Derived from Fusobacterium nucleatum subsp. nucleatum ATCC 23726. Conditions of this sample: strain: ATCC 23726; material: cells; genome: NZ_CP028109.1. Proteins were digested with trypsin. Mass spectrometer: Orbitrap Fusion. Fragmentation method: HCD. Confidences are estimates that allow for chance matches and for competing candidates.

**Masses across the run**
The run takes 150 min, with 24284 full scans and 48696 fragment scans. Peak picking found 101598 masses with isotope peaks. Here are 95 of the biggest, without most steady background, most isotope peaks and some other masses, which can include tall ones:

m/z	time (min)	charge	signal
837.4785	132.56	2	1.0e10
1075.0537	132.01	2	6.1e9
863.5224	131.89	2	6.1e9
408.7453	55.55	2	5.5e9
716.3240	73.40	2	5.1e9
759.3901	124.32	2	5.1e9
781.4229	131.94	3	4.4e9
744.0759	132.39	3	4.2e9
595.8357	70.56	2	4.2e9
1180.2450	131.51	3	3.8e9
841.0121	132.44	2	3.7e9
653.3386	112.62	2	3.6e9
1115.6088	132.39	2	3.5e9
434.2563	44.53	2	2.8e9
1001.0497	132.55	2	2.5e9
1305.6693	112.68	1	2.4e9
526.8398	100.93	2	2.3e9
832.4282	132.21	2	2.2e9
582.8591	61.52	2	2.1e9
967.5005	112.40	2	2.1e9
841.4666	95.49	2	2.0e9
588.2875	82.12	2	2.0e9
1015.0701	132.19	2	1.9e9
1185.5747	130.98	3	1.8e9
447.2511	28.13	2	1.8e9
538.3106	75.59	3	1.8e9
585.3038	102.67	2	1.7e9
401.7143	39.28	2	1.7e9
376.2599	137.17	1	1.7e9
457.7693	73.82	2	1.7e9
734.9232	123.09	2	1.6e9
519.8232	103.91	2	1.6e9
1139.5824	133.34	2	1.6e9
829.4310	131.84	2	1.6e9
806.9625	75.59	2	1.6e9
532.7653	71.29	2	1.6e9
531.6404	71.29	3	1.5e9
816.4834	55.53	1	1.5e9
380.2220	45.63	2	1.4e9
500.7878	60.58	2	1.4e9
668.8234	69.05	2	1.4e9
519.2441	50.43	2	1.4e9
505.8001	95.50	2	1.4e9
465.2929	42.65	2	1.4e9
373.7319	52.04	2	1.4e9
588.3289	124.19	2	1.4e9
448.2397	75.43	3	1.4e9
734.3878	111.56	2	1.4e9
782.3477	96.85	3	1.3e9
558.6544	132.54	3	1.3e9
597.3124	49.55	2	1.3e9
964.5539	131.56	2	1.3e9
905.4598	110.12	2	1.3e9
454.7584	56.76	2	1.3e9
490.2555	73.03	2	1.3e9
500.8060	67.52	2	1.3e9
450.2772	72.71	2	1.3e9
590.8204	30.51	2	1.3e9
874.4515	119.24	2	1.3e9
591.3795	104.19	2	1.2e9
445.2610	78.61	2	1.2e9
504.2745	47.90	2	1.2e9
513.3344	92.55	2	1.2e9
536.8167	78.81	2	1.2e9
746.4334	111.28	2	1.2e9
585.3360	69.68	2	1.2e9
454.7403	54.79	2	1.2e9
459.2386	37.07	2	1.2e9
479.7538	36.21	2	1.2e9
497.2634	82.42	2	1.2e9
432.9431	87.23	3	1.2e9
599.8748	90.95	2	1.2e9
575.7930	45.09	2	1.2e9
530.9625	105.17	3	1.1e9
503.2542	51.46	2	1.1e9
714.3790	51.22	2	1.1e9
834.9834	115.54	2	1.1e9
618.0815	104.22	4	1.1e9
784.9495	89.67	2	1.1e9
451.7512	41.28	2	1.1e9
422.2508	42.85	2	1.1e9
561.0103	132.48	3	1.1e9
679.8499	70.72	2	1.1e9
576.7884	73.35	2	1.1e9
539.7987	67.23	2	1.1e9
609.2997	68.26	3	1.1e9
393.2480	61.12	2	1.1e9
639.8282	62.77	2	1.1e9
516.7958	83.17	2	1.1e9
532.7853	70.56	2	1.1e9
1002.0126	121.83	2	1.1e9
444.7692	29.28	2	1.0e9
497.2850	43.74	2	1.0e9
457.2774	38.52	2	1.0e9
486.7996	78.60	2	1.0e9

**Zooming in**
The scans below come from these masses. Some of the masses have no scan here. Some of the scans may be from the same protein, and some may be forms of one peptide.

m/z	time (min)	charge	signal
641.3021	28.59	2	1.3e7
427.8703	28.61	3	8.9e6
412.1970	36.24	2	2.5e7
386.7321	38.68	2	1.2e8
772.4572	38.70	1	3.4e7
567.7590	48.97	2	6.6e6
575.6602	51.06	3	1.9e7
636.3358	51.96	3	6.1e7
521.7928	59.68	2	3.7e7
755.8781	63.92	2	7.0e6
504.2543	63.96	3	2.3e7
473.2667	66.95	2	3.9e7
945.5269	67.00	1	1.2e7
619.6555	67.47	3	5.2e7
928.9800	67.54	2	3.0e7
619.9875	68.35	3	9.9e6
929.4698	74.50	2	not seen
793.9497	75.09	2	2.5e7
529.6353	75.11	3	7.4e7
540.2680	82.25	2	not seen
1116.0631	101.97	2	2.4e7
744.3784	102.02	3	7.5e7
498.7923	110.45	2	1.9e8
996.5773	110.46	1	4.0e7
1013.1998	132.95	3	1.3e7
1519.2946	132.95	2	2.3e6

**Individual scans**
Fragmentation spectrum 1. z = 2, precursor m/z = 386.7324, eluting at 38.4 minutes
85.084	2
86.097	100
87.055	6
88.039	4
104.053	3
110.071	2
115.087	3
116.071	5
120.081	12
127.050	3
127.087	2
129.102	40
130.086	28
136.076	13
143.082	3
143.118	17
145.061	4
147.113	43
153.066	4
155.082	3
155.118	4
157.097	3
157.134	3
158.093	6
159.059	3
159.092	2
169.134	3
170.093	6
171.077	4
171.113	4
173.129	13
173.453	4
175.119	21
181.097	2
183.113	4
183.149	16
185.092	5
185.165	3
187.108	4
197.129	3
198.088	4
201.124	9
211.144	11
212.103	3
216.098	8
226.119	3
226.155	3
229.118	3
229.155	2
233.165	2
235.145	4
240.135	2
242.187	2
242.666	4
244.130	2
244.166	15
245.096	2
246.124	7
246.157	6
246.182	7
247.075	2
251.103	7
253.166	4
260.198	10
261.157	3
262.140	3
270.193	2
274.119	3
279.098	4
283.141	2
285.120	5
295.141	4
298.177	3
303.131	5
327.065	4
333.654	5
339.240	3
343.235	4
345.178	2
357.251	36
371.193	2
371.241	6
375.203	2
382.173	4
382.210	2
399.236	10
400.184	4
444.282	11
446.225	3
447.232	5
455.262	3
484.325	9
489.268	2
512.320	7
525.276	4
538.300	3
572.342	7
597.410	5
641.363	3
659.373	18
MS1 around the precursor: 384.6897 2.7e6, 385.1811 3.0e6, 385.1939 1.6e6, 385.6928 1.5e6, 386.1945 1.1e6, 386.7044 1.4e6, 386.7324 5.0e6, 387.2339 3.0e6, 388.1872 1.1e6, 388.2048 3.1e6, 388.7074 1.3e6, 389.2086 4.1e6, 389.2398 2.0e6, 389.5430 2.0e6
Possible sequences:
1. ISGASPLK (confident, 99%)
Source protein: ABC transporter, permease protein (sfuB, D5RA85)
What each peak is: {"imm. L/I": 86.097, "y1-H2O": 129.102, "y1-NH3": 130.086, "y1": 147.113, "a2": 173.129, "b2-H2O": 183.113, "int. SGA-H2O": 198.088, "b2": 201.124, "int. SGA": 216.098, "b3-H2O": 240.135, "y2-H2O": 242.187, "y2": 260.198, "int. SPL": 298.177, "int. SGAS": 303.131, "y3-H2O": 339.240, "y3": 357.251, "y4": 444.282, "y6": 572.342, "y7-H2O": 641.363, "y7": 659.373}

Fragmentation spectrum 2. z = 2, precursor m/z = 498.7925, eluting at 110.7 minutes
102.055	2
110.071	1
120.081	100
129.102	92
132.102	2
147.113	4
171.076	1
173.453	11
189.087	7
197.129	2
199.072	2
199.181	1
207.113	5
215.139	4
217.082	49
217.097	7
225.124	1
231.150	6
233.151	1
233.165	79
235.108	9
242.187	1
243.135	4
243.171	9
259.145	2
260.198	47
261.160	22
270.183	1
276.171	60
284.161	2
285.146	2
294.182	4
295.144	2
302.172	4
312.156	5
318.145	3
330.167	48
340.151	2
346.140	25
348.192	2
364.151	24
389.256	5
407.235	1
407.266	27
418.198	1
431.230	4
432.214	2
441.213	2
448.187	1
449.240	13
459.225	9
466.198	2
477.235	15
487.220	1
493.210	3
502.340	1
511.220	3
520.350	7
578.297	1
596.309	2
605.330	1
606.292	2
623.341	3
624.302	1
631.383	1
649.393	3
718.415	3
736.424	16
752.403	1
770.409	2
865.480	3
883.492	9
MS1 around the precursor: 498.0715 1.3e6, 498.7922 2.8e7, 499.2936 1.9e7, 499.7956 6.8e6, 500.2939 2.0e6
Possible sequences:
1. IFSEIFKL (confident, 99%)
Source protein: Hydrolase, alpha/beta domain protein (HMPREF0397_0973, D5RCN8)
What each peak is: {"imm. E": 102.055, "imm. F": 120.081, "y1": 132.102, "int. SE-CO": 189.087, "int. SE-H2O": 199.072, "int. FS-CO": 207.113, "int. EI-CO": 215.139, "int. SE": 217.082, "int. FS-H2O": 217.097, "int. EI-H2O": 225.124, "a2": 233.165, "int. FS": 235.108, "y2-H2O": 242.187, "int. EI": 243.135, "y2-NH3": 243.171, "y2": 260.198, "b2": 261.160, "int. FK": 276.171, "int. SEI-H2O": 312.156, "int. SEI": 330.167, "int. FSE-H2O": 346.140, "b3": 348.192, "int. FSE": 364.151, "y3-H2O": 389.256, "y3": 407.266, "a4": 449.240, "b4-H2O": 459.225, "b4": 477.235, "y4-H2O": 502.340, "y4": 520.350, "y5-H2O": 631.383, "y5": 649.393, "y6-H2O": 718.415, "y6": 736.424, "b7": 865.480, "y7": 883.492}

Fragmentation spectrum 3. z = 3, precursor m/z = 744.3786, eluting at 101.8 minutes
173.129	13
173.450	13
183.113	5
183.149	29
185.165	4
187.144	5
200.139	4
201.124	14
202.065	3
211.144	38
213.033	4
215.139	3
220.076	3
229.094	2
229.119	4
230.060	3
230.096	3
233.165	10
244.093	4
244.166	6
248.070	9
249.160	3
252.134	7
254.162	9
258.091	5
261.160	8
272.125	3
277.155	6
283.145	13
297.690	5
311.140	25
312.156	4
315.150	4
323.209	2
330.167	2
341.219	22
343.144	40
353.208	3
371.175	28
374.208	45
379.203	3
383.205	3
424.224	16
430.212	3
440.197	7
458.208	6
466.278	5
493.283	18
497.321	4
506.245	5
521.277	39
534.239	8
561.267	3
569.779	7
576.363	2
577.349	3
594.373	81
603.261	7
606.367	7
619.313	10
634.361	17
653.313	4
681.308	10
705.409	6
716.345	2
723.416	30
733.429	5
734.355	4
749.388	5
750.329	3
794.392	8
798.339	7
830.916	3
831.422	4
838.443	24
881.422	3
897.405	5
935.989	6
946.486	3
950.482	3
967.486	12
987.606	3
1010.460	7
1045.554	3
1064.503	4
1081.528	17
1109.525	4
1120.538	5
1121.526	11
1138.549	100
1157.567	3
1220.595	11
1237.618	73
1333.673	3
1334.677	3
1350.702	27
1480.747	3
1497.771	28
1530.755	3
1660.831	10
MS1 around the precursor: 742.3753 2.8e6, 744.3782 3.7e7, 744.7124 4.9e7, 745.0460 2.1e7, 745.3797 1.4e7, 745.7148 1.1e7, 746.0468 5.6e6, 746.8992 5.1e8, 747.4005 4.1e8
Possible sequences:
1. ISC(cam)PLYFIVGNEDEPRPPK (confident, 99%)
Source protein: Hydrolase, alpha/beta domain protein (HMPREF0397_0973, D5RCN8)
What each peak is: {"a2": 173.129, "b2-H2O": 183.113, "int. PL-CO": 183.149, "b2": 201.124, "int. PL": 211.144, "int. SC(cam)-CO": 220.076, "int. SC(cam)-H2O": 230.060, "int. C(cam)P-CO": 230.096, "int. FI-CO": 233.165, "int. NE": 244.093, "y2": 244.166, "int. SC(cam)": 248.070, "int. LY-CO": 249.160, "int. PR": 254.162, "int. C(cam)P": 258.091, "int. FI": 261.160, "int. LY": 277.155, "int. YF-CO": 283.145, "y5^2": 297.690, "int. YF": 311.140, "y3-H2O": 323.209, "y3": 341.219, "b3-H2O": 343.144, "y6-H2O^2": 353.208, "int. C(cam)PL": 371.175, "int. PLY": 374.208, "int. EPR": 383.205, "int. LYF": 424.224, "a4": 430.212, "b4-H2O": 440.197, "b4": 458.208, "y4": 497.321, "int. PLYF": 521.277, "int. C(cam)PLY": 534.239, "y10-NH3^2": 561.267, "y10^2": 569.779, "y5-NH3": 577.349, "y5": 594.373, "y11^2": 619.313, "int. PLYFI": 634.361, "y6-H2O": 705.409, "b6-H2O": 716.345, "y6": 723.416, "int. PLYFIV": 733.429, "b6": 734.355, "y13^2": 749.388, "y14^2": 830.916, "y14^2 iso1": 831.422, "y7": 838.443, "b7": 881.422, "y16^2": 935.989, "y8": 967.486, "y9-NH3": 1064.503, "y9": 1081.528, "y10-H2O": 1120.538, "y10-NH3": 1121.526, "y10": 1138.549, "y11-NH3": 1220.595, "y11": 1237.618, "y12-NH3": 1333.673, "y12-NH3 iso1": 1334.677, "y12": 1350.702, "y13-NH3": 1480.747, "y13": 1497.771, "y14": 1660.831}

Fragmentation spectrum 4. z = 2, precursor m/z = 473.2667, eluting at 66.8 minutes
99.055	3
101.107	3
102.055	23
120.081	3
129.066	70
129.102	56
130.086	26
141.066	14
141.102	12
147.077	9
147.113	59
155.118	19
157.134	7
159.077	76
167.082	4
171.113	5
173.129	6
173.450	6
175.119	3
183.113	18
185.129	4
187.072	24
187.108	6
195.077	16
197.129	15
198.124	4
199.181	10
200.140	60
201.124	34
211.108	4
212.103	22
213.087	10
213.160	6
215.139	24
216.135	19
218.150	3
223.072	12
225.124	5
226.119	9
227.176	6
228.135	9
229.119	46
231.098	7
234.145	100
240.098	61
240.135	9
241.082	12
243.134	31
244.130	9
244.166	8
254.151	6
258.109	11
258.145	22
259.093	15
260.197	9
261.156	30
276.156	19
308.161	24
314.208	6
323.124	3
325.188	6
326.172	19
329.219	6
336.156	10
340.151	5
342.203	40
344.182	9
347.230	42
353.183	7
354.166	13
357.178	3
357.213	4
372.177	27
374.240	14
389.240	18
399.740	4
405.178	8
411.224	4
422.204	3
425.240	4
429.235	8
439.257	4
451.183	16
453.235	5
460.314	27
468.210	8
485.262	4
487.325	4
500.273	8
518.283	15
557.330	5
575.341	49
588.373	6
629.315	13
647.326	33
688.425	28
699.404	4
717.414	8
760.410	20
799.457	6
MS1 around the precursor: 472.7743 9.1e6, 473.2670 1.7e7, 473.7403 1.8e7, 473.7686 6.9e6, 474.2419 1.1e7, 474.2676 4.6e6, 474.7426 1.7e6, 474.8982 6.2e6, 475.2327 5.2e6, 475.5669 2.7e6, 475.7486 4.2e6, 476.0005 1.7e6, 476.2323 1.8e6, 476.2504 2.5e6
Possible sequences:
1. EQIDLLSK (confident, 99%)
Source protein: Hydrolase, alpha/beta domain protein (HMPREF0397_0973, D5RCN8)
What each peak is: {"imm. K": 101.107, "a1": 102.055, "y1-H2O": 129.102, "y1-NH3": 130.086, "y1": 147.113, "y2-H2O": 216.135, "y2": 234.145, "b2-H2O": 240.098, "b2-NH3": 241.082, "b2": 258.109, "int. LLS": 314.208, "y3-H2O": 329.219, "int. IDL": 342.203, "y3": 347.230, "b3-H2O": 353.183, "b3-NH3": 354.166, "int. QID": 357.178, "y7-H2O^2": 399.740, "int. DLLS": 429.235, "y4": 460.314, "b4-H2O": 468.210, "y5-H2O": 557.330, "y5": 575.341, "y6": 688.425, "y7-NH3": 799.457}
Further peaks fit a co-eluting peptide: DALEELEK (2+, m/z 473.74): b2 187.072, y2 276.156, y3 389.240, y4 518.283, y5 647.326, y6 760.410

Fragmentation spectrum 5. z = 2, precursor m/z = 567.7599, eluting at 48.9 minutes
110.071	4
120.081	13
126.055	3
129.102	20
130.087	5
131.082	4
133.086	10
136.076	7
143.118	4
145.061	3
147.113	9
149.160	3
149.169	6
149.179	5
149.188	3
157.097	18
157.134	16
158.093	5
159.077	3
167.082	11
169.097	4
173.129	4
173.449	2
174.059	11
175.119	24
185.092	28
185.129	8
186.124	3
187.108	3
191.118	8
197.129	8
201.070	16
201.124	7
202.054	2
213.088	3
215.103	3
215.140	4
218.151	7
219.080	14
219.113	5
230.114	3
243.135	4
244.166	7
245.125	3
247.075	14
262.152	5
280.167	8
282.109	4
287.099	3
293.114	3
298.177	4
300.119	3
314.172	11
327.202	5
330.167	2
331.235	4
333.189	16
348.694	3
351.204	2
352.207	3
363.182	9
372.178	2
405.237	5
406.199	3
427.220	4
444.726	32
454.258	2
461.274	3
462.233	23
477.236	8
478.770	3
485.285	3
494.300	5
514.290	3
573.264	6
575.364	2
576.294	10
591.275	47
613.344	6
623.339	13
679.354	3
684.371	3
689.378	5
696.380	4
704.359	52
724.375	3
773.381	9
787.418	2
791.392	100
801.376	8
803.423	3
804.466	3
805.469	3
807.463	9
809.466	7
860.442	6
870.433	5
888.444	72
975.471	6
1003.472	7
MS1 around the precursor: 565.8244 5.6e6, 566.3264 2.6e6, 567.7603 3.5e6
Possible sequences:
1. MDPSLEEASR (confident, 99%)
Source protein: ABC transporter, permease protein (sfuB, D5RA85)
What each peak is: {"int. AS-CO": 131.082, "int. PS-CO": 157.097, "y1-NH3": 158.093, "int. AS": 159.077, "int. PS-H2O": 167.082, "int. SL-CO": 173.129, "y1": 175.119, "int. PS": 185.092, "int. SL": 201.124, "int. DP": 213.088, "int. LE-CO": 215.140, "a2": 219.080, "int. LE": 243.135, "y2-NH3": 245.125, "b2": 247.075, "y2": 262.152, "int. PSL-H2O": 280.167, "int. DPS-H2O": 282.109, "int. PSL": 298.177, "int. DPS": 300.119, "int. SLE": 330.167, "y3": 333.189, "int. LEE": 372.178, "int. PSLE": 427.220, "y8^2": 444.726, "y4": 462.233, "y5-H2O": 573.264, "y5": 591.275, "y6": 704.359, "y7-H2O": 773.381, "y7": 791.392, "y8-H2O": 870.433, "y8": 888.444, "y9": 1003.472}

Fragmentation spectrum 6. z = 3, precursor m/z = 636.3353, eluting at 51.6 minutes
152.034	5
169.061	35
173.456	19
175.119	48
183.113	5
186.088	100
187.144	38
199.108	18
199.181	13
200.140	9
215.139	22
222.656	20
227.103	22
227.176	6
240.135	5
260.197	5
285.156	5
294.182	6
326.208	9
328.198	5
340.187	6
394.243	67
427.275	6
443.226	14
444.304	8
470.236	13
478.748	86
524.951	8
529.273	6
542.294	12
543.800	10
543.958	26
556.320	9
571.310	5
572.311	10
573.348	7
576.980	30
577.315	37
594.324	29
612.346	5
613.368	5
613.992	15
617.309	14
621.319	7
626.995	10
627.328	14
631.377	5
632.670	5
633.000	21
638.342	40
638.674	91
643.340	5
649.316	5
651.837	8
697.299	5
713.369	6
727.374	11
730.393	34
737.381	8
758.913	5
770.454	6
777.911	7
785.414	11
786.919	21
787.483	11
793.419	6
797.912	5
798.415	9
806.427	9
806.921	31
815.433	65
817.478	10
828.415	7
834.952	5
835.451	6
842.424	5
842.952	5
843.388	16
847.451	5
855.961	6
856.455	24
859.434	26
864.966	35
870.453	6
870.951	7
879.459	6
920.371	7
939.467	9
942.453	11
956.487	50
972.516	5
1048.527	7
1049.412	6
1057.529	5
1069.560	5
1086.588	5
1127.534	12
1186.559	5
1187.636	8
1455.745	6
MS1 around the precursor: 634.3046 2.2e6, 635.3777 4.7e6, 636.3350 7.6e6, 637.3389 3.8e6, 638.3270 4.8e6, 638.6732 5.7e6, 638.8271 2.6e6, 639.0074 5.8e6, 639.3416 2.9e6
Possible sequences: no peptide assigned

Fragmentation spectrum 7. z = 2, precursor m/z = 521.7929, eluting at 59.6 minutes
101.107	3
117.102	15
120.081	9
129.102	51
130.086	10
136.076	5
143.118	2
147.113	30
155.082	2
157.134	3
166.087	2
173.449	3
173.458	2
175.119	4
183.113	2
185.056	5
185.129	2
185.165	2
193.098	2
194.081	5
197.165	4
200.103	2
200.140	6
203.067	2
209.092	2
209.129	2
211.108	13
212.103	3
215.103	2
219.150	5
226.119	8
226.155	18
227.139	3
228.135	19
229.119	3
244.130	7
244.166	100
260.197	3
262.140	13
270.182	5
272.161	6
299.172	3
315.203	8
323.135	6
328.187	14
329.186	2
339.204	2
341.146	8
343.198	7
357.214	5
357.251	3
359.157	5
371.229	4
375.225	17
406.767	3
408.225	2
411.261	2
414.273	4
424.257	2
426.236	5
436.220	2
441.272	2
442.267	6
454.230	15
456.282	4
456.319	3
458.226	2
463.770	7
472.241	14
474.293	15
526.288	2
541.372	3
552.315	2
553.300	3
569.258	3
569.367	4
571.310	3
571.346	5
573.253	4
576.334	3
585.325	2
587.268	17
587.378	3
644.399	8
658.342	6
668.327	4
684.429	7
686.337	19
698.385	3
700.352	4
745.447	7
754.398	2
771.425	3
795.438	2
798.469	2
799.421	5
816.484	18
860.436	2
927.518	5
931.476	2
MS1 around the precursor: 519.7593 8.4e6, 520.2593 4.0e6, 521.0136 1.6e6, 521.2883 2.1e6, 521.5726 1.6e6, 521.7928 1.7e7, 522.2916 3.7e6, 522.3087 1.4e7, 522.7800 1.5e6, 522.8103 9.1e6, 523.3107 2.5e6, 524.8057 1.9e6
Possible sequences:
1. DDKLDVIPK (confident, 99%)
Source protein: Hydrolase, alpha/beta domain protein (HMPREF0397_0973, D5RCN8)
What each peak is: {"imm. K": 101.107, "y1-H2O": 129.102, "y1-NH3": 130.086, "y1": 147.113, "a2": 203.067, "y2-H2O": 226.155, "y2-NH3": 227.139, "y2": 244.166, "int. LDV": 328.187, "b3-H2O": 341.146, "int. DKL": 357.214, "y3": 357.251, "b3": 359.157, "y7^2": 406.767, "int. LDVI": 441.272, "b4-H2O": 454.230, "int. KLDV": 456.282, "y4": 456.319, "b4": 472.241, "b5-H2O": 569.258, "y5": 571.346, "b5": 587.268, "a6": 658.342, "b6-H2O": 668.327, "y6": 684.429, "b6": 686.337, "a7": 771.425, "b7": 799.421}
Further peaks fit a co-eluting peptide: VQATGIVLDK (2+, m/z 522.31): b2 228.135, y2 262.140, b3 299.172, y3 375.225, y4 474.293, y5 587.378, y6 644.399, y7 745.447, y8 816.484

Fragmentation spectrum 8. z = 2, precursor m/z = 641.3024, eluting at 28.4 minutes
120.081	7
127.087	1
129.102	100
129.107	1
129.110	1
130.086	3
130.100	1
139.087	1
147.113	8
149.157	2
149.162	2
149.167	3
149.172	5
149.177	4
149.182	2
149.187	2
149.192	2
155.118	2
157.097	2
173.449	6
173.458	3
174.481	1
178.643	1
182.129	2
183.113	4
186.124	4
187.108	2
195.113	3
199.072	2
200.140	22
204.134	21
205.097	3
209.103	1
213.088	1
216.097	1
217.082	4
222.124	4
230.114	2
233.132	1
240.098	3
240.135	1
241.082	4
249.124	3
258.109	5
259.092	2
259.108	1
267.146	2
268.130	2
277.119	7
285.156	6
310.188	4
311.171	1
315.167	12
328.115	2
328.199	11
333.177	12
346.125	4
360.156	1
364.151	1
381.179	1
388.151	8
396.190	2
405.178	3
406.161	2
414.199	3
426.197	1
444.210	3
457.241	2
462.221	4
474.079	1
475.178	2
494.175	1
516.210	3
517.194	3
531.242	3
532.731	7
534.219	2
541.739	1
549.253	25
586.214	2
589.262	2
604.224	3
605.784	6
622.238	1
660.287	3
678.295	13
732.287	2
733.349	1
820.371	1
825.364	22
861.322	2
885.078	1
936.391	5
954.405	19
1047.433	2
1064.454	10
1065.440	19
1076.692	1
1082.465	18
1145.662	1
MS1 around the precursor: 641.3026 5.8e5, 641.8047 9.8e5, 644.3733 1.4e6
Possible sequences:
1. AKQEFESEEGK (confident, 99%)
Source protein: Nitroreductase family protein (HMPREF0397_0536, D5RBF1)
What each peak is: {"imm. F": 120.081, "y1-H2O": 129.102, "y1-NH3": 130.086, "y1": 147.113, "b2-H2O": 182.129, "b2-NH3": 183.113, "y2-H2O": 186.124, "y2-NH3": 187.108, "int. ES-H2O": 199.072, "b2": 200.140, "y2": 204.134, "int. ES": 217.082, "int. QE-CO": 230.114, "int. QE-H2O": 240.098, "int. EE-H2O": 241.082, "int. EF-CO": 249.124, "int. QE": 258.109, "int. EE": 259.092, "int. EF-H2O": 259.108, "int. EF": 277.119, "b3-H2O": 310.188, "b3-NH3": 311.171, "y3-H2O": 315.167, "int. ESE-H2O": 328.115, "b3": 328.199, "y3": 333.177, "int. ESE": 346.125, "int. FES": 364.151, "int. EFE-H2O": 388.151, "int. QEF": 405.178, "int. EFE": 406.161, "y4-H2O": 444.210, "b4": 457.241, "y4": 462.221, "y5-H2O": 531.242, "y9-H2O^2": 532.731, "int. QEFE": 534.219, "y9^2": 541.739, "y5": 549.253, "y10^2": 605.784, "y6-H2O": 660.287, "y6": 678.295, "b6": 733.349, "y7": 825.364, "y8-H2O": 936.391, "y8": 954.405, "y9-H2O": 1064.454, "y9-NH3": 1065.440, "y9": 1082.465}

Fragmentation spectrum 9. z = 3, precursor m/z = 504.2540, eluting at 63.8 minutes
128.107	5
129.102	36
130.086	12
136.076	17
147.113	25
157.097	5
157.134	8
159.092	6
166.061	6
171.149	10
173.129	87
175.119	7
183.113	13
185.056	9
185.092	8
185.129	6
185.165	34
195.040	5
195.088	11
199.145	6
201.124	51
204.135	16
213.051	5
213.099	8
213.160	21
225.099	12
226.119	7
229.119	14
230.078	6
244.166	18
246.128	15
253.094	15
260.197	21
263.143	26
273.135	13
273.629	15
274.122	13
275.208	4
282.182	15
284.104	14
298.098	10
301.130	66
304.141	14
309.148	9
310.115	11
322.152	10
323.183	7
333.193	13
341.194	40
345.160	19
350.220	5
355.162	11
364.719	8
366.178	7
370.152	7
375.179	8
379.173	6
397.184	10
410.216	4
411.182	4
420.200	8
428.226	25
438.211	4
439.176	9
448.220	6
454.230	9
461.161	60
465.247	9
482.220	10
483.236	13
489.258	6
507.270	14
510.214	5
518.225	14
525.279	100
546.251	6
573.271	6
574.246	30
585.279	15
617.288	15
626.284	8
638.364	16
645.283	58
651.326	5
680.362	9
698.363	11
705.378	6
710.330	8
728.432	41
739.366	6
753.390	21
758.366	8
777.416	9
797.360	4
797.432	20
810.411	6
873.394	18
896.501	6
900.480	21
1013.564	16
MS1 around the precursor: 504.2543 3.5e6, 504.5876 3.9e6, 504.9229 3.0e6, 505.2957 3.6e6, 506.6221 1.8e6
Possible sequences:
1. YHC(cam)LAIDLPSHGK (confident, 99%)
Source protein: Hydrolase, alpha/beta domain protein (HMPREF0397_0973, D5RCN8)
What each peak is: {"y1-H2O": 129.102, "y1-NH3": 130.086, "imm. Y": 136.076, "y1": 147.113, "y2": 204.135, "y5^2": 263.143, "a2": 273.135, "b2": 301.130, "int. PSH-H2O": 304.141, "int. PSH": 322.152, "y3-H2O": 323.183, "y3": 341.194, "int. C(cam)LA": 345.160, "int. PSHG": 379.173, "y4-H2O": 410.216, "int. HC(cam)L": 411.182, "y4": 428.226, "b3": 461.161, "int. HC(cam)LA": 482.220, "y5-H2O": 507.270, "y5": 525.279, "a4": 546.251, "b4": 574.246, "a5": 617.288, "y6": 638.364, "b5": 645.283, "y7": 753.390, "b6": 758.366, "b7": 873.394}

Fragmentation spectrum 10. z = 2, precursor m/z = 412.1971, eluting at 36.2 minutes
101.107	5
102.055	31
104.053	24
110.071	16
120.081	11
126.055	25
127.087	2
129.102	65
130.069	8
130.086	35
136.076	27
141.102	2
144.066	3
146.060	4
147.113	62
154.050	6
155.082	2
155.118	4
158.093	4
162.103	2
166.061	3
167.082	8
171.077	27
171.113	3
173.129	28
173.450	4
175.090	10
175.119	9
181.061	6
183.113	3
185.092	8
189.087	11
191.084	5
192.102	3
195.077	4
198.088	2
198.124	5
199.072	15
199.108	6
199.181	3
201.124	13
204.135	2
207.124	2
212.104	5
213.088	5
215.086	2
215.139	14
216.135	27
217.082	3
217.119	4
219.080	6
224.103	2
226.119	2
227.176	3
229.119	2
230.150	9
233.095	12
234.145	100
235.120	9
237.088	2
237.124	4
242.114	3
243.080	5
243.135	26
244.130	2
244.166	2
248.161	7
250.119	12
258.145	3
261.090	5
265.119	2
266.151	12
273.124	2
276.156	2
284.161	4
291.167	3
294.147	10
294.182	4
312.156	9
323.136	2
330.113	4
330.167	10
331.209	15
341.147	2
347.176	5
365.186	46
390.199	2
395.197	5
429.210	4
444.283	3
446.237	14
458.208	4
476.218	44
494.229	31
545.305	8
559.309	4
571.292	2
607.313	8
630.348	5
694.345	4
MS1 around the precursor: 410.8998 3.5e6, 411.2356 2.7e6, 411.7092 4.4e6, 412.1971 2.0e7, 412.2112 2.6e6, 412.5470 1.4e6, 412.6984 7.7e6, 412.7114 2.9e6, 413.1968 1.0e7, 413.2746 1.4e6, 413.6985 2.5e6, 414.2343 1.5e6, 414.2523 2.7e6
Possible sequences:
1. ESLEMSK (confident, 99%)
Source protein: Hydrolase, alpha/beta domain protein (HMPREF0397_0973, D5RCN8)
What each peak is: {"imm. K": 101.107, "a1": 102.055, "imm. M": 104.053, "y1-H2O": 129.102, "y1-NH3": 130.086, "y1": 147.113, "int. SL-CO": 173.129, "int. SL-H2O": 183.113, "a2": 189.087, "int. MS-CO": 191.084, "b2-H2O": 199.072, "int. SL": 201.124, "int. LE-CO": 215.139, "y2-H2O": 216.135, "b2": 217.082, "y2-NH3": 217.119, "int. MS": 219.080, "int. EM-CO": 233.095, "y2": 234.145, "int. EM-H2O": 243.080, "int. LE": 243.135, "int. EM": 261.090, "b3-H2O": 312.156, "b3": 330.167, "y3-H2O": 347.176, "y3": 365.186, "y4-H2O": 476.218, "y4": 494.229, "y5": 607.313, "y6": 694.345}

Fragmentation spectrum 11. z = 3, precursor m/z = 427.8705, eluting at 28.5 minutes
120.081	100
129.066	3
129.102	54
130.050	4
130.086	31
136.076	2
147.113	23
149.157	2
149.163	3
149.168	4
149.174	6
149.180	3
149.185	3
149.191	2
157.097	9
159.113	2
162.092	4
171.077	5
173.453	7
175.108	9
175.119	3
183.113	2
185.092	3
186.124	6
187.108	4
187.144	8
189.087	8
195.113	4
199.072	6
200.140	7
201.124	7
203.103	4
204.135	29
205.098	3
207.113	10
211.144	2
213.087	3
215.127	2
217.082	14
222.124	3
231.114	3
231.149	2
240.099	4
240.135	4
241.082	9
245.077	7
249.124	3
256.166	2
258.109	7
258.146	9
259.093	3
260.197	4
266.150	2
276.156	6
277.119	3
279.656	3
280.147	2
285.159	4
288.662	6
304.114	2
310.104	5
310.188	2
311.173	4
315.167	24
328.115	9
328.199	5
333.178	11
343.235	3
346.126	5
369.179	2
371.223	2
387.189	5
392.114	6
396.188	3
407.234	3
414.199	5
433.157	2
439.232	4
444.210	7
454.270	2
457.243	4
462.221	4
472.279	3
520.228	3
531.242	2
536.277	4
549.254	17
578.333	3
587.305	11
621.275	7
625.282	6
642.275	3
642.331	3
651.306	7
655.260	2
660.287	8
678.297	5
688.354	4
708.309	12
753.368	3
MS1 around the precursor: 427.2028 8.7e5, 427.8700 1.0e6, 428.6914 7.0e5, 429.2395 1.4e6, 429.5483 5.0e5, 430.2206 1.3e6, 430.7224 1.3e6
Same neutral mass as scan 8, in a different charge state and at about the same time. Recurring here: scan 8's b3, b4, y1, y2, y3, y4, y5 and y6.
Possible sequences:
1. AKQEFESEEGK (confident, 99%)
Source protein: Nitroreductase family protein (HMPREF0397_0536, D5RBF1)
What each peak is: {"imm. F": 120.081, "y1-H2O": 129.102, "y1-NH3": 130.086, "y1": 147.113, "b2-NH3": 183.113, "y2-H2O": 186.124, "y2-NH3": 187.108, "int. ES-CO": 189.087, "int. ES-H2O": 199.072, "b2": 200.140, "y2": 204.135, "int. ES": 217.082, "int. QE-H2O": 240.099, "int. EE-H2O": 241.082, "int. EF-CO": 249.124, "int. QE": 258.109, "int. EE": 259.093, "int. EF": 277.119, "b3-H2O": 310.188, "b3-NH3": 311.173, "y3-H2O": 315.167, "int. ESE-H2O": 328.115, "b3": 328.199, "y3": 333.178, "int. ESE": 346.126, "b4-H2O": 439.232, "y4-H2O": 444.210, "b4": 457.243, "y4": 462.221, "y5-H2O": 531.242, "y5": 549.254, "y6-H2O": 660.287, "y6": 678.297}

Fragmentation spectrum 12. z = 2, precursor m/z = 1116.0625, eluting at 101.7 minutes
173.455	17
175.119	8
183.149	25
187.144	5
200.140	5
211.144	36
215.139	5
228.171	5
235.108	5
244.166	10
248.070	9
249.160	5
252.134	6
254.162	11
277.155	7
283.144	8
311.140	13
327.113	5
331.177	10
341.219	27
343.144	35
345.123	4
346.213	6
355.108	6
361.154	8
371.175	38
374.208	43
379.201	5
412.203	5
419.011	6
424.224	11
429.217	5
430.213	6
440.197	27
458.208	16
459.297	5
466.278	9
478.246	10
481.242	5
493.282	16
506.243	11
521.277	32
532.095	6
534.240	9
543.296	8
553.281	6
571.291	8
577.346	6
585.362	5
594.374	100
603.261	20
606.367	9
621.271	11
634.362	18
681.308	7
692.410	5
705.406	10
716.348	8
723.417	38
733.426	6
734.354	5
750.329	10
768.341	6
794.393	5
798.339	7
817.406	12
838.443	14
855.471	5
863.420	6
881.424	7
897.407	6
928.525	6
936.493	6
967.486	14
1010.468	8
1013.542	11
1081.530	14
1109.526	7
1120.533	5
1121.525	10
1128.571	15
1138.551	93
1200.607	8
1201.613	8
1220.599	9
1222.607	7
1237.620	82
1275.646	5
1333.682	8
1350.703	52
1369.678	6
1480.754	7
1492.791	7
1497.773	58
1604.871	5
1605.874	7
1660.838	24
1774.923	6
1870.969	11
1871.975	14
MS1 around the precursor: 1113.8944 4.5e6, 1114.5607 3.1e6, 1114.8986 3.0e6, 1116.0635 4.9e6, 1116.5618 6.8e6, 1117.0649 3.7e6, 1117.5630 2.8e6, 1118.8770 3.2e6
The same neutral mass as scan 3, in a different charge state and at about the same time. Recurring here: scan 3's y7, y8, y9, y10, y11, y12, y13 and y14.
Possible sequences:
1. ISC(cam)PLYFIVGNEDEPRPPK (confident, 99%)
Source protein: Hydrolase, alpha/beta domain protein (HMPREF0397_0973, D5RCN8)
What each peak is: {"int. PL-CO": 183.149, "int. PL": 211.144, "y2": 244.166, "int. SC(cam)": 248.070, "int. LY-CO": 249.160, "int. PR": 254.162, "int. LY": 277.155, "int. YF-CO": 283.144, "int. YF": 311.140, "int. SC(cam)P-H2O": 327.113, "y3": 341.219, "b3-H2O": 343.144, "int. SC(cam)P": 345.123, "b3": 361.154, "int. C(cam)PL": 371.175, "int. PLY": 374.208, "int. LYF": 424.224, "a4": 430.213, "b4-H2O": 440.197, "b4": 458.208, "int. PLYF": 521.277, "int. C(cam)PLY": 534.240, "a5": 543.296, "b5-H2O": 553.281, "b5": 571.291, "y5-NH3": 577.346, "y5": 594.374, "int. PLYFI": 634.362, "y6-H2O": 705.406, "b6-H2O": 716.348, "y6": 723.417, "int. PLYFIV": 733.426, "b6": 734.354, "y7": 838.443, "b7-H2O": 863.420, "b7": 881.424, "y8": 967.486, "y9": 1081.530, "y10-H2O": 1120.533, "y10-NH3": 1121.525, "y10": 1138.551, "y11-NH3": 1220.599, "y11": 1237.620, "y12-NH3": 1333.682, "y12": 1350.703, "y13-NH3": 1480.754, "y13": 1497.773, "y14": 1660.838, "y16": 1870.969, "y16 iso1": 1871.975}

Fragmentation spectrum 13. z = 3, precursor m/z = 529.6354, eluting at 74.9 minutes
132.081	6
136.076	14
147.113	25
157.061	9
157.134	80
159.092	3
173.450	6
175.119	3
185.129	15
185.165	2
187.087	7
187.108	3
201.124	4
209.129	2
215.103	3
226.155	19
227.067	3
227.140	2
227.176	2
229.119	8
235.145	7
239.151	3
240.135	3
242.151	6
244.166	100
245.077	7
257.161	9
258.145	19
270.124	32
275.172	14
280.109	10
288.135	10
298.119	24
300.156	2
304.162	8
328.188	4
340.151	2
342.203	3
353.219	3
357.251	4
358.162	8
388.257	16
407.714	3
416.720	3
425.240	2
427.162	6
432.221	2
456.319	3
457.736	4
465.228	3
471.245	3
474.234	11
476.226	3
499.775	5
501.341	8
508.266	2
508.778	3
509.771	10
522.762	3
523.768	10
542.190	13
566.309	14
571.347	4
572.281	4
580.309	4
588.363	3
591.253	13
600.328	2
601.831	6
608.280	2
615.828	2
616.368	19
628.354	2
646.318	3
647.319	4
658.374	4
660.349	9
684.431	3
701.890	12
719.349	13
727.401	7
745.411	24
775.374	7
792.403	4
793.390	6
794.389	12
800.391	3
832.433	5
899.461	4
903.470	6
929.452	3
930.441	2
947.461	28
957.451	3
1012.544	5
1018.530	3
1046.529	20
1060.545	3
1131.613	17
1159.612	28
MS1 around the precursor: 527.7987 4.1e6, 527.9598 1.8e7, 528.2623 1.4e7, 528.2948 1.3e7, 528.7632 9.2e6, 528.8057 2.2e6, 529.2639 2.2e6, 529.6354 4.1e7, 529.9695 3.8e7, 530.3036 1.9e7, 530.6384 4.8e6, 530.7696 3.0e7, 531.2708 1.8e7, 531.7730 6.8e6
Against scan 7, the neutral mass is about 544.31 Da heavier. Shared peaks include that scan's y1, y2, y3, y4, y5 and y6. Moved by the same mass: scan 7's b3 to 903.470 (b8 here).
Possible sequences:
1. AIFGRDDKLDVIPK (confident, 99%)
Source protein: Hydrolase, alpha/beta domain protein (HMPREF0397_0973, D5RCN8)
What each peak is: {"y1": 147.113, "a2": 157.134, "b2": 185.129, "y2-H2O": 226.155, "y2-NH3": 227.140, "y2": 244.166, "int. LDV": 328.188, "y3": 357.251, "int. DVIP": 425.240, "y4": 456.319, "int. FGRD": 476.226, "b9-H2O^2": 499.775, "b9^2": 508.778, "y5": 571.347, "b11^2": 615.828, "y11^2": 628.354, "b6": 660.349, "y6": 684.431, "y12^2": 701.890, "b7": 775.374, "b8": 903.470}

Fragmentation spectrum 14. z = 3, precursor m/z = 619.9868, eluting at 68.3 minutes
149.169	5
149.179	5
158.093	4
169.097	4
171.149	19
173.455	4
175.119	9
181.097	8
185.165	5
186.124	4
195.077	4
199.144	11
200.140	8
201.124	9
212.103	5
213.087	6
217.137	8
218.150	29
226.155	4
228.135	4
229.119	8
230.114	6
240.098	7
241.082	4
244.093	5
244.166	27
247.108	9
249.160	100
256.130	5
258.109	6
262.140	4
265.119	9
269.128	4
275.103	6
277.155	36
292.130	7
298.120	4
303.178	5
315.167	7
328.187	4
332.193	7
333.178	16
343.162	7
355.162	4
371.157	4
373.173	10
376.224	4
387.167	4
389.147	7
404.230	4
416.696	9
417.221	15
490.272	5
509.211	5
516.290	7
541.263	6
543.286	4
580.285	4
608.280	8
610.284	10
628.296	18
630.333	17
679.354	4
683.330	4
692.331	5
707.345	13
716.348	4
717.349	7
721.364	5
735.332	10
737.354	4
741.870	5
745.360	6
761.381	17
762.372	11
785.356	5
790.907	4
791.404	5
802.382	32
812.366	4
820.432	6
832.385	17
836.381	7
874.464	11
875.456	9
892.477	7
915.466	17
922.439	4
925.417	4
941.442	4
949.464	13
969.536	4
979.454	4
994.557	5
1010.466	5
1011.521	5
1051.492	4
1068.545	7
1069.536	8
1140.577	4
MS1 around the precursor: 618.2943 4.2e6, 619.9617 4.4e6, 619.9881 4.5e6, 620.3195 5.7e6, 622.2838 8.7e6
Possible sequences:
1. YIVVEN(deam)AGHISNLDNAK (likely, 75%)
2. YIVVENAGHISNLDNAK at M+1 (unlikely, 10%)
Deamidation and a 13C precursor both add about 1 Da.
Source protein: Hydrolase, alpha/beta domain protein (HMPREF0397_0973, D5RCN8)
What each peak is, assuming the first: {"y2-H2O": 200.140, "y2-NH3": 201.124, "y2": 218.150, "int. N(deam)AG": 244.093, "a2": 249.160, "b2": 277.155, "y3-NH3": 315.167, "int. VVE": 328.187, "y3": 332.193, "int. NLD": 343.162, "b3": 376.224, "y13-H2O^2": 683.330, "y13^2": 692.331, "y14^2": 741.870, "y7": 761.381, "y15^2": 791.404, "y8": 874.464, "y9": 1011.521, "y10": 1068.545}

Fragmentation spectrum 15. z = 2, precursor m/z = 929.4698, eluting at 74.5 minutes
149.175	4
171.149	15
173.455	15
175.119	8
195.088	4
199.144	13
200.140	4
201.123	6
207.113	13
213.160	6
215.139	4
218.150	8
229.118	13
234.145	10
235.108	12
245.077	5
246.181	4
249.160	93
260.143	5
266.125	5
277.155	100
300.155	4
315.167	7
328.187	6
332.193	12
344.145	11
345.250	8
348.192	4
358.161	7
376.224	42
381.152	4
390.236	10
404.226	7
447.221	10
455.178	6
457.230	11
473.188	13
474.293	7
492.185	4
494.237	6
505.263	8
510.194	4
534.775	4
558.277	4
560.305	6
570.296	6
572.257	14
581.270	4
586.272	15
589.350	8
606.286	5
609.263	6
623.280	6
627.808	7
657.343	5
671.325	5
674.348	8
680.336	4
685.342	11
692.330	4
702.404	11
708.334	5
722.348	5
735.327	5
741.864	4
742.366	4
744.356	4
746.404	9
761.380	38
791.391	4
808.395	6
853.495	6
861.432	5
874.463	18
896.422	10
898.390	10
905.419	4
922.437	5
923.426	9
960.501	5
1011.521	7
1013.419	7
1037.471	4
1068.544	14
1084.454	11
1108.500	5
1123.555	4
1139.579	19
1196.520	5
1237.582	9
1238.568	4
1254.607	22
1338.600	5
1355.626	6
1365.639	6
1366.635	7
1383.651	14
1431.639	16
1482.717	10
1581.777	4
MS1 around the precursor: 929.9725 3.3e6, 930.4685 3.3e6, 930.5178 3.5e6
Possible sequences:
1. YIVVEN(deam)AGHISNLDNAK (confident, 99%)
Source protein: Hydrolase, alpha/beta domain protein (HMPREF0397_0973, D5RCN8)
What each peak is: {"int. VV-CO": 171.149, "int. GH": 195.088, "int. VV": 199.144, "y2-H2O": 200.140, "y2-NH3": 201.123, "int. IV": 213.160, "y2": 218.150, "int. VE": 229.118, "int. EN(deam)": 245.077, "a2": 249.160, "int. AGH": 266.125, "b2": 277.155, "y3-NH3": 315.167, "int. VVE": 328.187, "y3": 332.193, "int. VEN(deam)": 344.145, "b3": 376.224, "int. N(deam)AGH": 381.152, "y4": 447.221, "y10^2": 534.775, "y5": 560.305, "y11^2": 570.296, "y12^2": 627.808, "y6": 674.348, "y13^2": 692.330, "y14^2": 741.864, "y14^2 iso1": 742.366, "y7-NH3": 744.356, "y7": 761.380, "y15^2": 791.391, "y8": 874.463, "y9": 1011.521, "y10": 1068.544, "y11": 1139.579, "y12-NH3": 1237.582, "y12": 1254.607, "y13-H2O": 1365.639, "y13-NH3": 1366.635, "y13": 1383.651, "y14": 1482.717, "y15": 1581.777}

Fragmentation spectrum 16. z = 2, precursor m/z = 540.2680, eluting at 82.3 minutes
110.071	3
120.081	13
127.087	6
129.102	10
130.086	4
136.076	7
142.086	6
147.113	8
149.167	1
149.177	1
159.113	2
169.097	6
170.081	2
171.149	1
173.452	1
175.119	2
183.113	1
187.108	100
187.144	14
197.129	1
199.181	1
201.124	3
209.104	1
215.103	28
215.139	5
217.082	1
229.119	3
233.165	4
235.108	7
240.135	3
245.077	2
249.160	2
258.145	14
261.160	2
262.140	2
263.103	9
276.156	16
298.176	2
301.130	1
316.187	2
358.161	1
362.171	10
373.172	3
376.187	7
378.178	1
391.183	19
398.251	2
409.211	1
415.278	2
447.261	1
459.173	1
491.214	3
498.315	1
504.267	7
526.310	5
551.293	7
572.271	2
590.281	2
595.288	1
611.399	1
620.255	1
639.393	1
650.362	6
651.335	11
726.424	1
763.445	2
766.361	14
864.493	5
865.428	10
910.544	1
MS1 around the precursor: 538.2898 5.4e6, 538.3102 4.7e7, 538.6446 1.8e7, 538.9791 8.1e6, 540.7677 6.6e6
Possible sequences:
1. DVVDFIDEK (confident, 99%)
Source protein: Hydrolase, alpha/beta domain protein (HMPREF0397_0973, D5RCN8)
What each peak is: {"imm. F": 120.081, "y1-H2O": 129.102, "y1-NH3": 130.086, "y1": 147.113, "a2": 187.108, "int. ID-CO": 201.124, "b2": 215.103, "int. DE-CO": 217.082, "int. ID": 229.119, "int. FI-CO": 233.165, "int. DF-CO": 235.108, "int. DE": 245.077, "y2-H2O": 258.145, "int. FI": 261.160, "int. DF": 263.103, "y2": 276.156, "int. IDE": 358.161, "int. VDF": 362.171, "y3-H2O": 373.172, "int. DFI": 376.187, "y3": 391.183, "int. DFID": 491.214, "y4": 504.267, "y5": 651.335, "y6": 766.361, "y7": 865.428}

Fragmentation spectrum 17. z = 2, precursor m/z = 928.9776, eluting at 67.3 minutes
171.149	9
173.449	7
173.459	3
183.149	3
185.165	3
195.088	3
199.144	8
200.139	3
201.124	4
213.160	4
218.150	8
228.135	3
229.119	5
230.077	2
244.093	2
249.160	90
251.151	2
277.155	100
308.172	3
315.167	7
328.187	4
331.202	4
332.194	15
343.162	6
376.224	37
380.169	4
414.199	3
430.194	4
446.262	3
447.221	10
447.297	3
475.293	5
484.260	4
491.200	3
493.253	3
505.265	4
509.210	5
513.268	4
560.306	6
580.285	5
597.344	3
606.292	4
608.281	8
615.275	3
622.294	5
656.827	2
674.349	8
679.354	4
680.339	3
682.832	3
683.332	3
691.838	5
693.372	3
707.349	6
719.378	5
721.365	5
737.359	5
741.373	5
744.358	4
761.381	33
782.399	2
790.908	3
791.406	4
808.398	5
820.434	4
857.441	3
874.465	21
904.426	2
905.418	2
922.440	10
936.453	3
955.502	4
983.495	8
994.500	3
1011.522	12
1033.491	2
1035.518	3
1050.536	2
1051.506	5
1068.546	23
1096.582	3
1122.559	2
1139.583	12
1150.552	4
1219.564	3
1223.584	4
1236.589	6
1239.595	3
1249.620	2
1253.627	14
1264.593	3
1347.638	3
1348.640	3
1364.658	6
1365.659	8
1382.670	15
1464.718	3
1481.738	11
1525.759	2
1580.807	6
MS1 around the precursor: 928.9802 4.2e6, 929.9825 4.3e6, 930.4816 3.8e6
Compared with scan 15, the neutral mass is about 0.98 Da lighter. Shared peaks include that scan's y4, y5, y6, y7, y8, y9, y10 and y11. Shifted by that mass, divided by the ion's charge: scan 15's y12 to 1253.627, y13 to 1382.670, y13^2 to 691.838, y14 to 1481.738, y14^2 to 741.373.
Possible sequences:
1. YIVVENAGHISNLDNAK (confident, 99%)
Source protein: Hydrolase, alpha/beta domain protein (HMPREF0397_0973, D5RCN8)
What each peak is: {"int. VV-CO": 171.149, "int. IV-CO": 185.165, "int. GH": 195.088, "int. VV": 199.144, "y2-H2O": 200.139, "y2-NH3": 201.124, "int. IV": 213.160, "y2": 218.150, "int. NL": 228.135, "int. VE": 229.119, "int. DN": 230.077, "int. EN": 244.093, "a2": 249.160, "int. HI": 251.151, "b2": 277.155, "int. GHI": 308.172, "y3-NH3": 315.167, "int. VVE": 328.187, "y3": 332.194, "int. VEN": 343.162, "b3": 376.224, "int. NAGH": 380.169, "int. VENA": 414.199, "y4-NH3": 430.194, "y4": 447.221, "a4": 447.297, "b4": 475.293, "y5": 560.306, "y6": 674.349, "y13-H2O^2": 682.832, "y13-H2O^2 iso1": 683.332, "y13^2": 691.838, "y14^2": 741.373, "y7-NH3": 744.358, "y7": 761.381, "y15-NH3^2": 782.399, "y15^2": 790.908, "y15^2 iso1": 791.406, "y8-NH3": 857.441, "y8": 874.465, "a9": 955.502, "b9": 983.495, "y9-NH3": 994.500, "y9": 1011.522, "y10-H2O": 1050.536, "y10": 1068.546, "b10": 1096.582, "y11-NH3": 1122.559, "y11": 1139.583, "y12-NH3": 1236.589, "y12": 1253.627, "y13-H2O": 1364.658, "y13-H2O iso1": 1365.659, "y13": 1382.670, "y14-NH3": 1464.718, "y14": 1481.738, "b14": 1525.759, "y15": 1580.807}

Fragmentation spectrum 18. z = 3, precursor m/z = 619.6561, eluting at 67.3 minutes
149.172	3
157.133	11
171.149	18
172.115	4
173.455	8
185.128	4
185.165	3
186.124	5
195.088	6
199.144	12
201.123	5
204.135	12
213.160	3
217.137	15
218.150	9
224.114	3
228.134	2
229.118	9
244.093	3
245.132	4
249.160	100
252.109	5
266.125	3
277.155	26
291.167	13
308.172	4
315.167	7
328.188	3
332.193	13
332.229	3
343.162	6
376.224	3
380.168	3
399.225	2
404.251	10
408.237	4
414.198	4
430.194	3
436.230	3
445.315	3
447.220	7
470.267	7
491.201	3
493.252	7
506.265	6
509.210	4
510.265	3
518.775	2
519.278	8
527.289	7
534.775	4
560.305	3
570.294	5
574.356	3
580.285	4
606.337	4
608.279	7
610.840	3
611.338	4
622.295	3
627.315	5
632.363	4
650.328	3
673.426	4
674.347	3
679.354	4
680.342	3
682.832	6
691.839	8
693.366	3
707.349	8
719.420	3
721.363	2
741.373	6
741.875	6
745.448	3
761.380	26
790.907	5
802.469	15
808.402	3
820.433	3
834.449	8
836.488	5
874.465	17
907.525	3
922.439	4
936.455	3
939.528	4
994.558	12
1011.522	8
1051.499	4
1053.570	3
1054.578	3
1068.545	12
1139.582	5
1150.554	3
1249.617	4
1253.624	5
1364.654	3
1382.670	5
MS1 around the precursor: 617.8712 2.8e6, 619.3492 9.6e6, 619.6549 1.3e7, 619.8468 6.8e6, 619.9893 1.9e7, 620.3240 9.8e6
Same neutral mass as scan 17, in a different charge state and at about the same time. The peaks in common include that scan's y9, y10, y11, y12, y13, y13^2, y14^2 and y15^2.
Possible sequences:
1. YIVVENAGHISNLDNAK (confident, 99%)
Source protein: Hydrolase, alpha/beta domain protein (HMPREF0397_0973, D5RCN8)
What each peak is: {"int. VV-CO": 171.149, "int. IV-CO": 185.165, "int. GH": 195.088, "int. VV": 199.144, "y2-NH3": 201.123, "int. IV": 213.160, "y2": 218.150, "y4^2": 224.114, "int. NL": 228.134, "int. VE": 229.118, "int. EN": 244.093, "a2": 249.160, "int. AGH": 266.125, "b2": 277.155, "int. GHI": 308.172, "y3-NH3": 315.167, "int. VVE": 328.188, "y3": 332.193, "int. VEN": 343.162, "b3": 376.224, "int. NAGH": 380.168, "int. VENA": 414.198, "y4-NH3": 430.194, "y4": 447.220, "y9^2": 506.265, "y10^2": 534.775, "y5": 560.305, "y11^2": 570.294, "y12^2": 627.315, "y6": 674.347, "y13-H2O^2": 682.832, "y13^2": 691.839, "y14^2": 741.373, "y14^2 iso1": 741.875, "y7": 761.380, "y15^2": 790.907, "y8": 874.465, "y9": 1011.522, "y10": 1068.545, "y11": 1139.582, "y12": 1253.624, "y13-H2O": 1364.654, "y13": 1382.670}
Further peaks fit a co-eluting peptide: AINHGLIDLSGK (2+, m/z 619.35): b2 185.128, y2 204.135, y3 291.167, y4 404.251, b4 436.230, b5 493.252, y5 519.278, b6 606.337, y6 632.363, b7 719.420, y7 745.448, y8 802.469, b8 834.449, y9 939.528, y10 1053.570

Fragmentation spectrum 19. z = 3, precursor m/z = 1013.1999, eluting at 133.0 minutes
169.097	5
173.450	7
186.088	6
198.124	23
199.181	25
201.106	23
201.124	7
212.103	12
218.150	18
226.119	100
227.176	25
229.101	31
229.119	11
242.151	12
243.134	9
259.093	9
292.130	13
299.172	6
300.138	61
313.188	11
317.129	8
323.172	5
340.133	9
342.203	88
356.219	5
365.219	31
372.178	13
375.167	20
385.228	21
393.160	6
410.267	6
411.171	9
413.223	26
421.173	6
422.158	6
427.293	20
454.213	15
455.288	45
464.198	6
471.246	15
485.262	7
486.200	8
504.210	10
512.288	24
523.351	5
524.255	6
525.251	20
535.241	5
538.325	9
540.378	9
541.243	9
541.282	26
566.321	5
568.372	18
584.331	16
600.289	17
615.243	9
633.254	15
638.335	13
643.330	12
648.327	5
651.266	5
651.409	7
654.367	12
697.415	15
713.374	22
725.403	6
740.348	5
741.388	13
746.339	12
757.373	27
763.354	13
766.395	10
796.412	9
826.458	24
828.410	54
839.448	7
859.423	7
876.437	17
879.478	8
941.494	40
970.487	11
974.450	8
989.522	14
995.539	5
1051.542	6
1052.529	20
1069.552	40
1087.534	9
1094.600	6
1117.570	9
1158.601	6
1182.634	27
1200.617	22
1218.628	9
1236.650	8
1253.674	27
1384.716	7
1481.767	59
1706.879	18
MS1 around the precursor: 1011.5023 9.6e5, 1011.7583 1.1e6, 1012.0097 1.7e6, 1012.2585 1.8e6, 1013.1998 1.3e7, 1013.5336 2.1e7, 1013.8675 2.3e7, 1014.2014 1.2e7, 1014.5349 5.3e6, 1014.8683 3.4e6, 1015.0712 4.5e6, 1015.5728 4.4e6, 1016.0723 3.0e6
Possible sequences:
1. LLDLIEEYQTIPQPMAIQIANMFFAK (confident, 99%)
Source protein: Hydrolase, alpha/beta domain protein (HMPREF0397_0973, D5RCN8)
What each peak is: {"int. AN": 186.088, "int. PQ-CO": 198.124, "a2": 199.181, "int. PM-CO": 201.106, "y2-NH3": 201.124, "y2": 218.150, "int. PQ": 226.119, "b2": 227.176, "int. PM": 229.101, "int. LD": 229.119, "int. IQ": 242.151, "int. IE": 243.134, "int. EE": 259.093, "int. YQ": 292.130, "int. IAN": 299.172, "int. PMA": 300.138, "int. AIQ": 313.188, "int. ANM": 317.129, "int. PQP": 323.172, "b3": 342.203, "int. LIE": 356.219, "y3": 365.219, "int. IEE": 372.178, "int. NMF": 393.160, "int. PMAI": 413.223, "int. EYQ": 421.173, "int. EEY": 422.158, "a4": 427.293, "int. PQPM": 454.213, "b4": 455.288, "int. ANMF": 464.198, "y8^2": 471.246, "int. LIEE": 485.262, "y4": 512.288, "int. PQPMA": 525.251, "int. IEEY": 535.241, "a5": 540.378, "int. PMAIQ": 541.282, "b5": 568.372, "int. PQPMAI": 638.335, "y5": 643.330, "int. PMAIQI": 654.367, "b6": 697.415, "y6-NH3": 740.348, "y13^2": 741.388, "y6": 757.373, "b7": 826.458, "y7": 828.410, "y8": 941.494, "b8": 989.522, "y9-NH3": 1052.529, "y9": 1069.552, "b9": 1117.570, "y10": 1182.634, "b10-H2O": 1200.617, "b10": 1218.628, "y11-NH3": 1236.650, "y11": 1253.674, "y12": 1384.716, "y13": 1481.767, "y15": 1706.879}

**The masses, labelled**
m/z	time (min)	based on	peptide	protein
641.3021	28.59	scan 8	AKQEFESEEGK	Nitroreductase family protein (D5RBF1)
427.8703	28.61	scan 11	AKQEFESEEGK	Nitroreductase family protein (D5RBF1)
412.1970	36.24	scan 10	ESLEMSK	Hydrolase, alpha/beta domain protein (D5RCN8)
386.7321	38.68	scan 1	ISGASPLK	sfuB
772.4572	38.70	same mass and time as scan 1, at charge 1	ISGASPLK	sfuB
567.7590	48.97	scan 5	MDPSLEEASR	sfuB
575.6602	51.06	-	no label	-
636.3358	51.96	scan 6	no label	-
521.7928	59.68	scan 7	DDKLDVIPK	Hydrolase, alpha/beta domain protein (D5RCN8)
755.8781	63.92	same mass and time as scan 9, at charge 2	YHC(cam)LAIDLPSHGK	Hydrolase, alpha/beta domain protein (D5RCN8)
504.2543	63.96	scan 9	YHC(cam)LAIDLPSHGK	Hydrolase, alpha/beta domain protein (D5RCN8)
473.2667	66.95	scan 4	EQIDLLSK	Hydrolase, alpha/beta domain protein (D5RCN8)
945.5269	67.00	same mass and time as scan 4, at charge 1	EQIDLLSK	Hydrolase, alpha/beta domain protein (D5RCN8)
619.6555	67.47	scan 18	YIVVENAGHISNLDNAK	Hydrolase, alpha/beta domain protein (D5RCN8)
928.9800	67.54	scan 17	YIVVENAGHISNLDNAK	Hydrolase, alpha/beta domain protein (D5RCN8)
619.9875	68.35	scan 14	YIVVEN(deam)AGHISNLDNAK (uncertain)	Hydrolase, alpha/beta domain protein (D5RCN8)
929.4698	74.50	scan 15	YIVVEN(deam)AGHISNLDNAK	Hydrolase, alpha/beta domain protein (D5RCN8)
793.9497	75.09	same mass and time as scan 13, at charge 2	AIFGRDDKLDVIPK	Hydrolase, alpha/beta domain protein (D5RCN8)
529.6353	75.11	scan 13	AIFGRDDKLDVIPK	Hydrolase, alpha/beta domain protein (D5RCN8)
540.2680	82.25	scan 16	DVVDFIDEK	Hydrolase, alpha/beta domain protein (D5RCN8)
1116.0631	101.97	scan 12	ISC(cam)PLYFIVGNEDEPRPPK	Hydrolase, alpha/beta domain protein (D5RCN8)
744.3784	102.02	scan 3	ISC(cam)PLYFIVGNEDEPRPPK	Hydrolase, alpha/beta domain protein (D5RCN8)
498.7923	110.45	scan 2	IFSEIFKL	Hydrolase, alpha/beta domain protein (D5RCN8)
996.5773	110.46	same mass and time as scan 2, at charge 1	IFSEIFKL	Hydrolase, alpha/beta domain protein (D5RCN8)
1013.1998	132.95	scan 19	LLDLIEEYQTIPQPMAIQIANMFFAK	Hydrolase, alpha/beta domain protein (D5RCN8)
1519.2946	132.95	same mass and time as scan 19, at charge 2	LLDLIEEYQTIPQPMAIQIANMFFAK	Hydrolase, alpha/beta domain protein (D5RCN8)

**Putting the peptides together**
- Scans 1 and 5: 2 peptides of ABC transporter, permease protein (sfuB, D5RA85). These scans cover residues 175-192 of its 560 residues.
- Scans 2, 3, 4, 7, 9, 10, 12, 13, 14, 15, 16, 17, 18 and 19: 10 peptides of Hydrolase, alpha/beta domain protein (HMPREF0397_0973, D5RCN8). These scans cover residues 29-36, 38-50, 67-75, 127-152, 186-225, 232-248 and 253-260 of its 260 residues.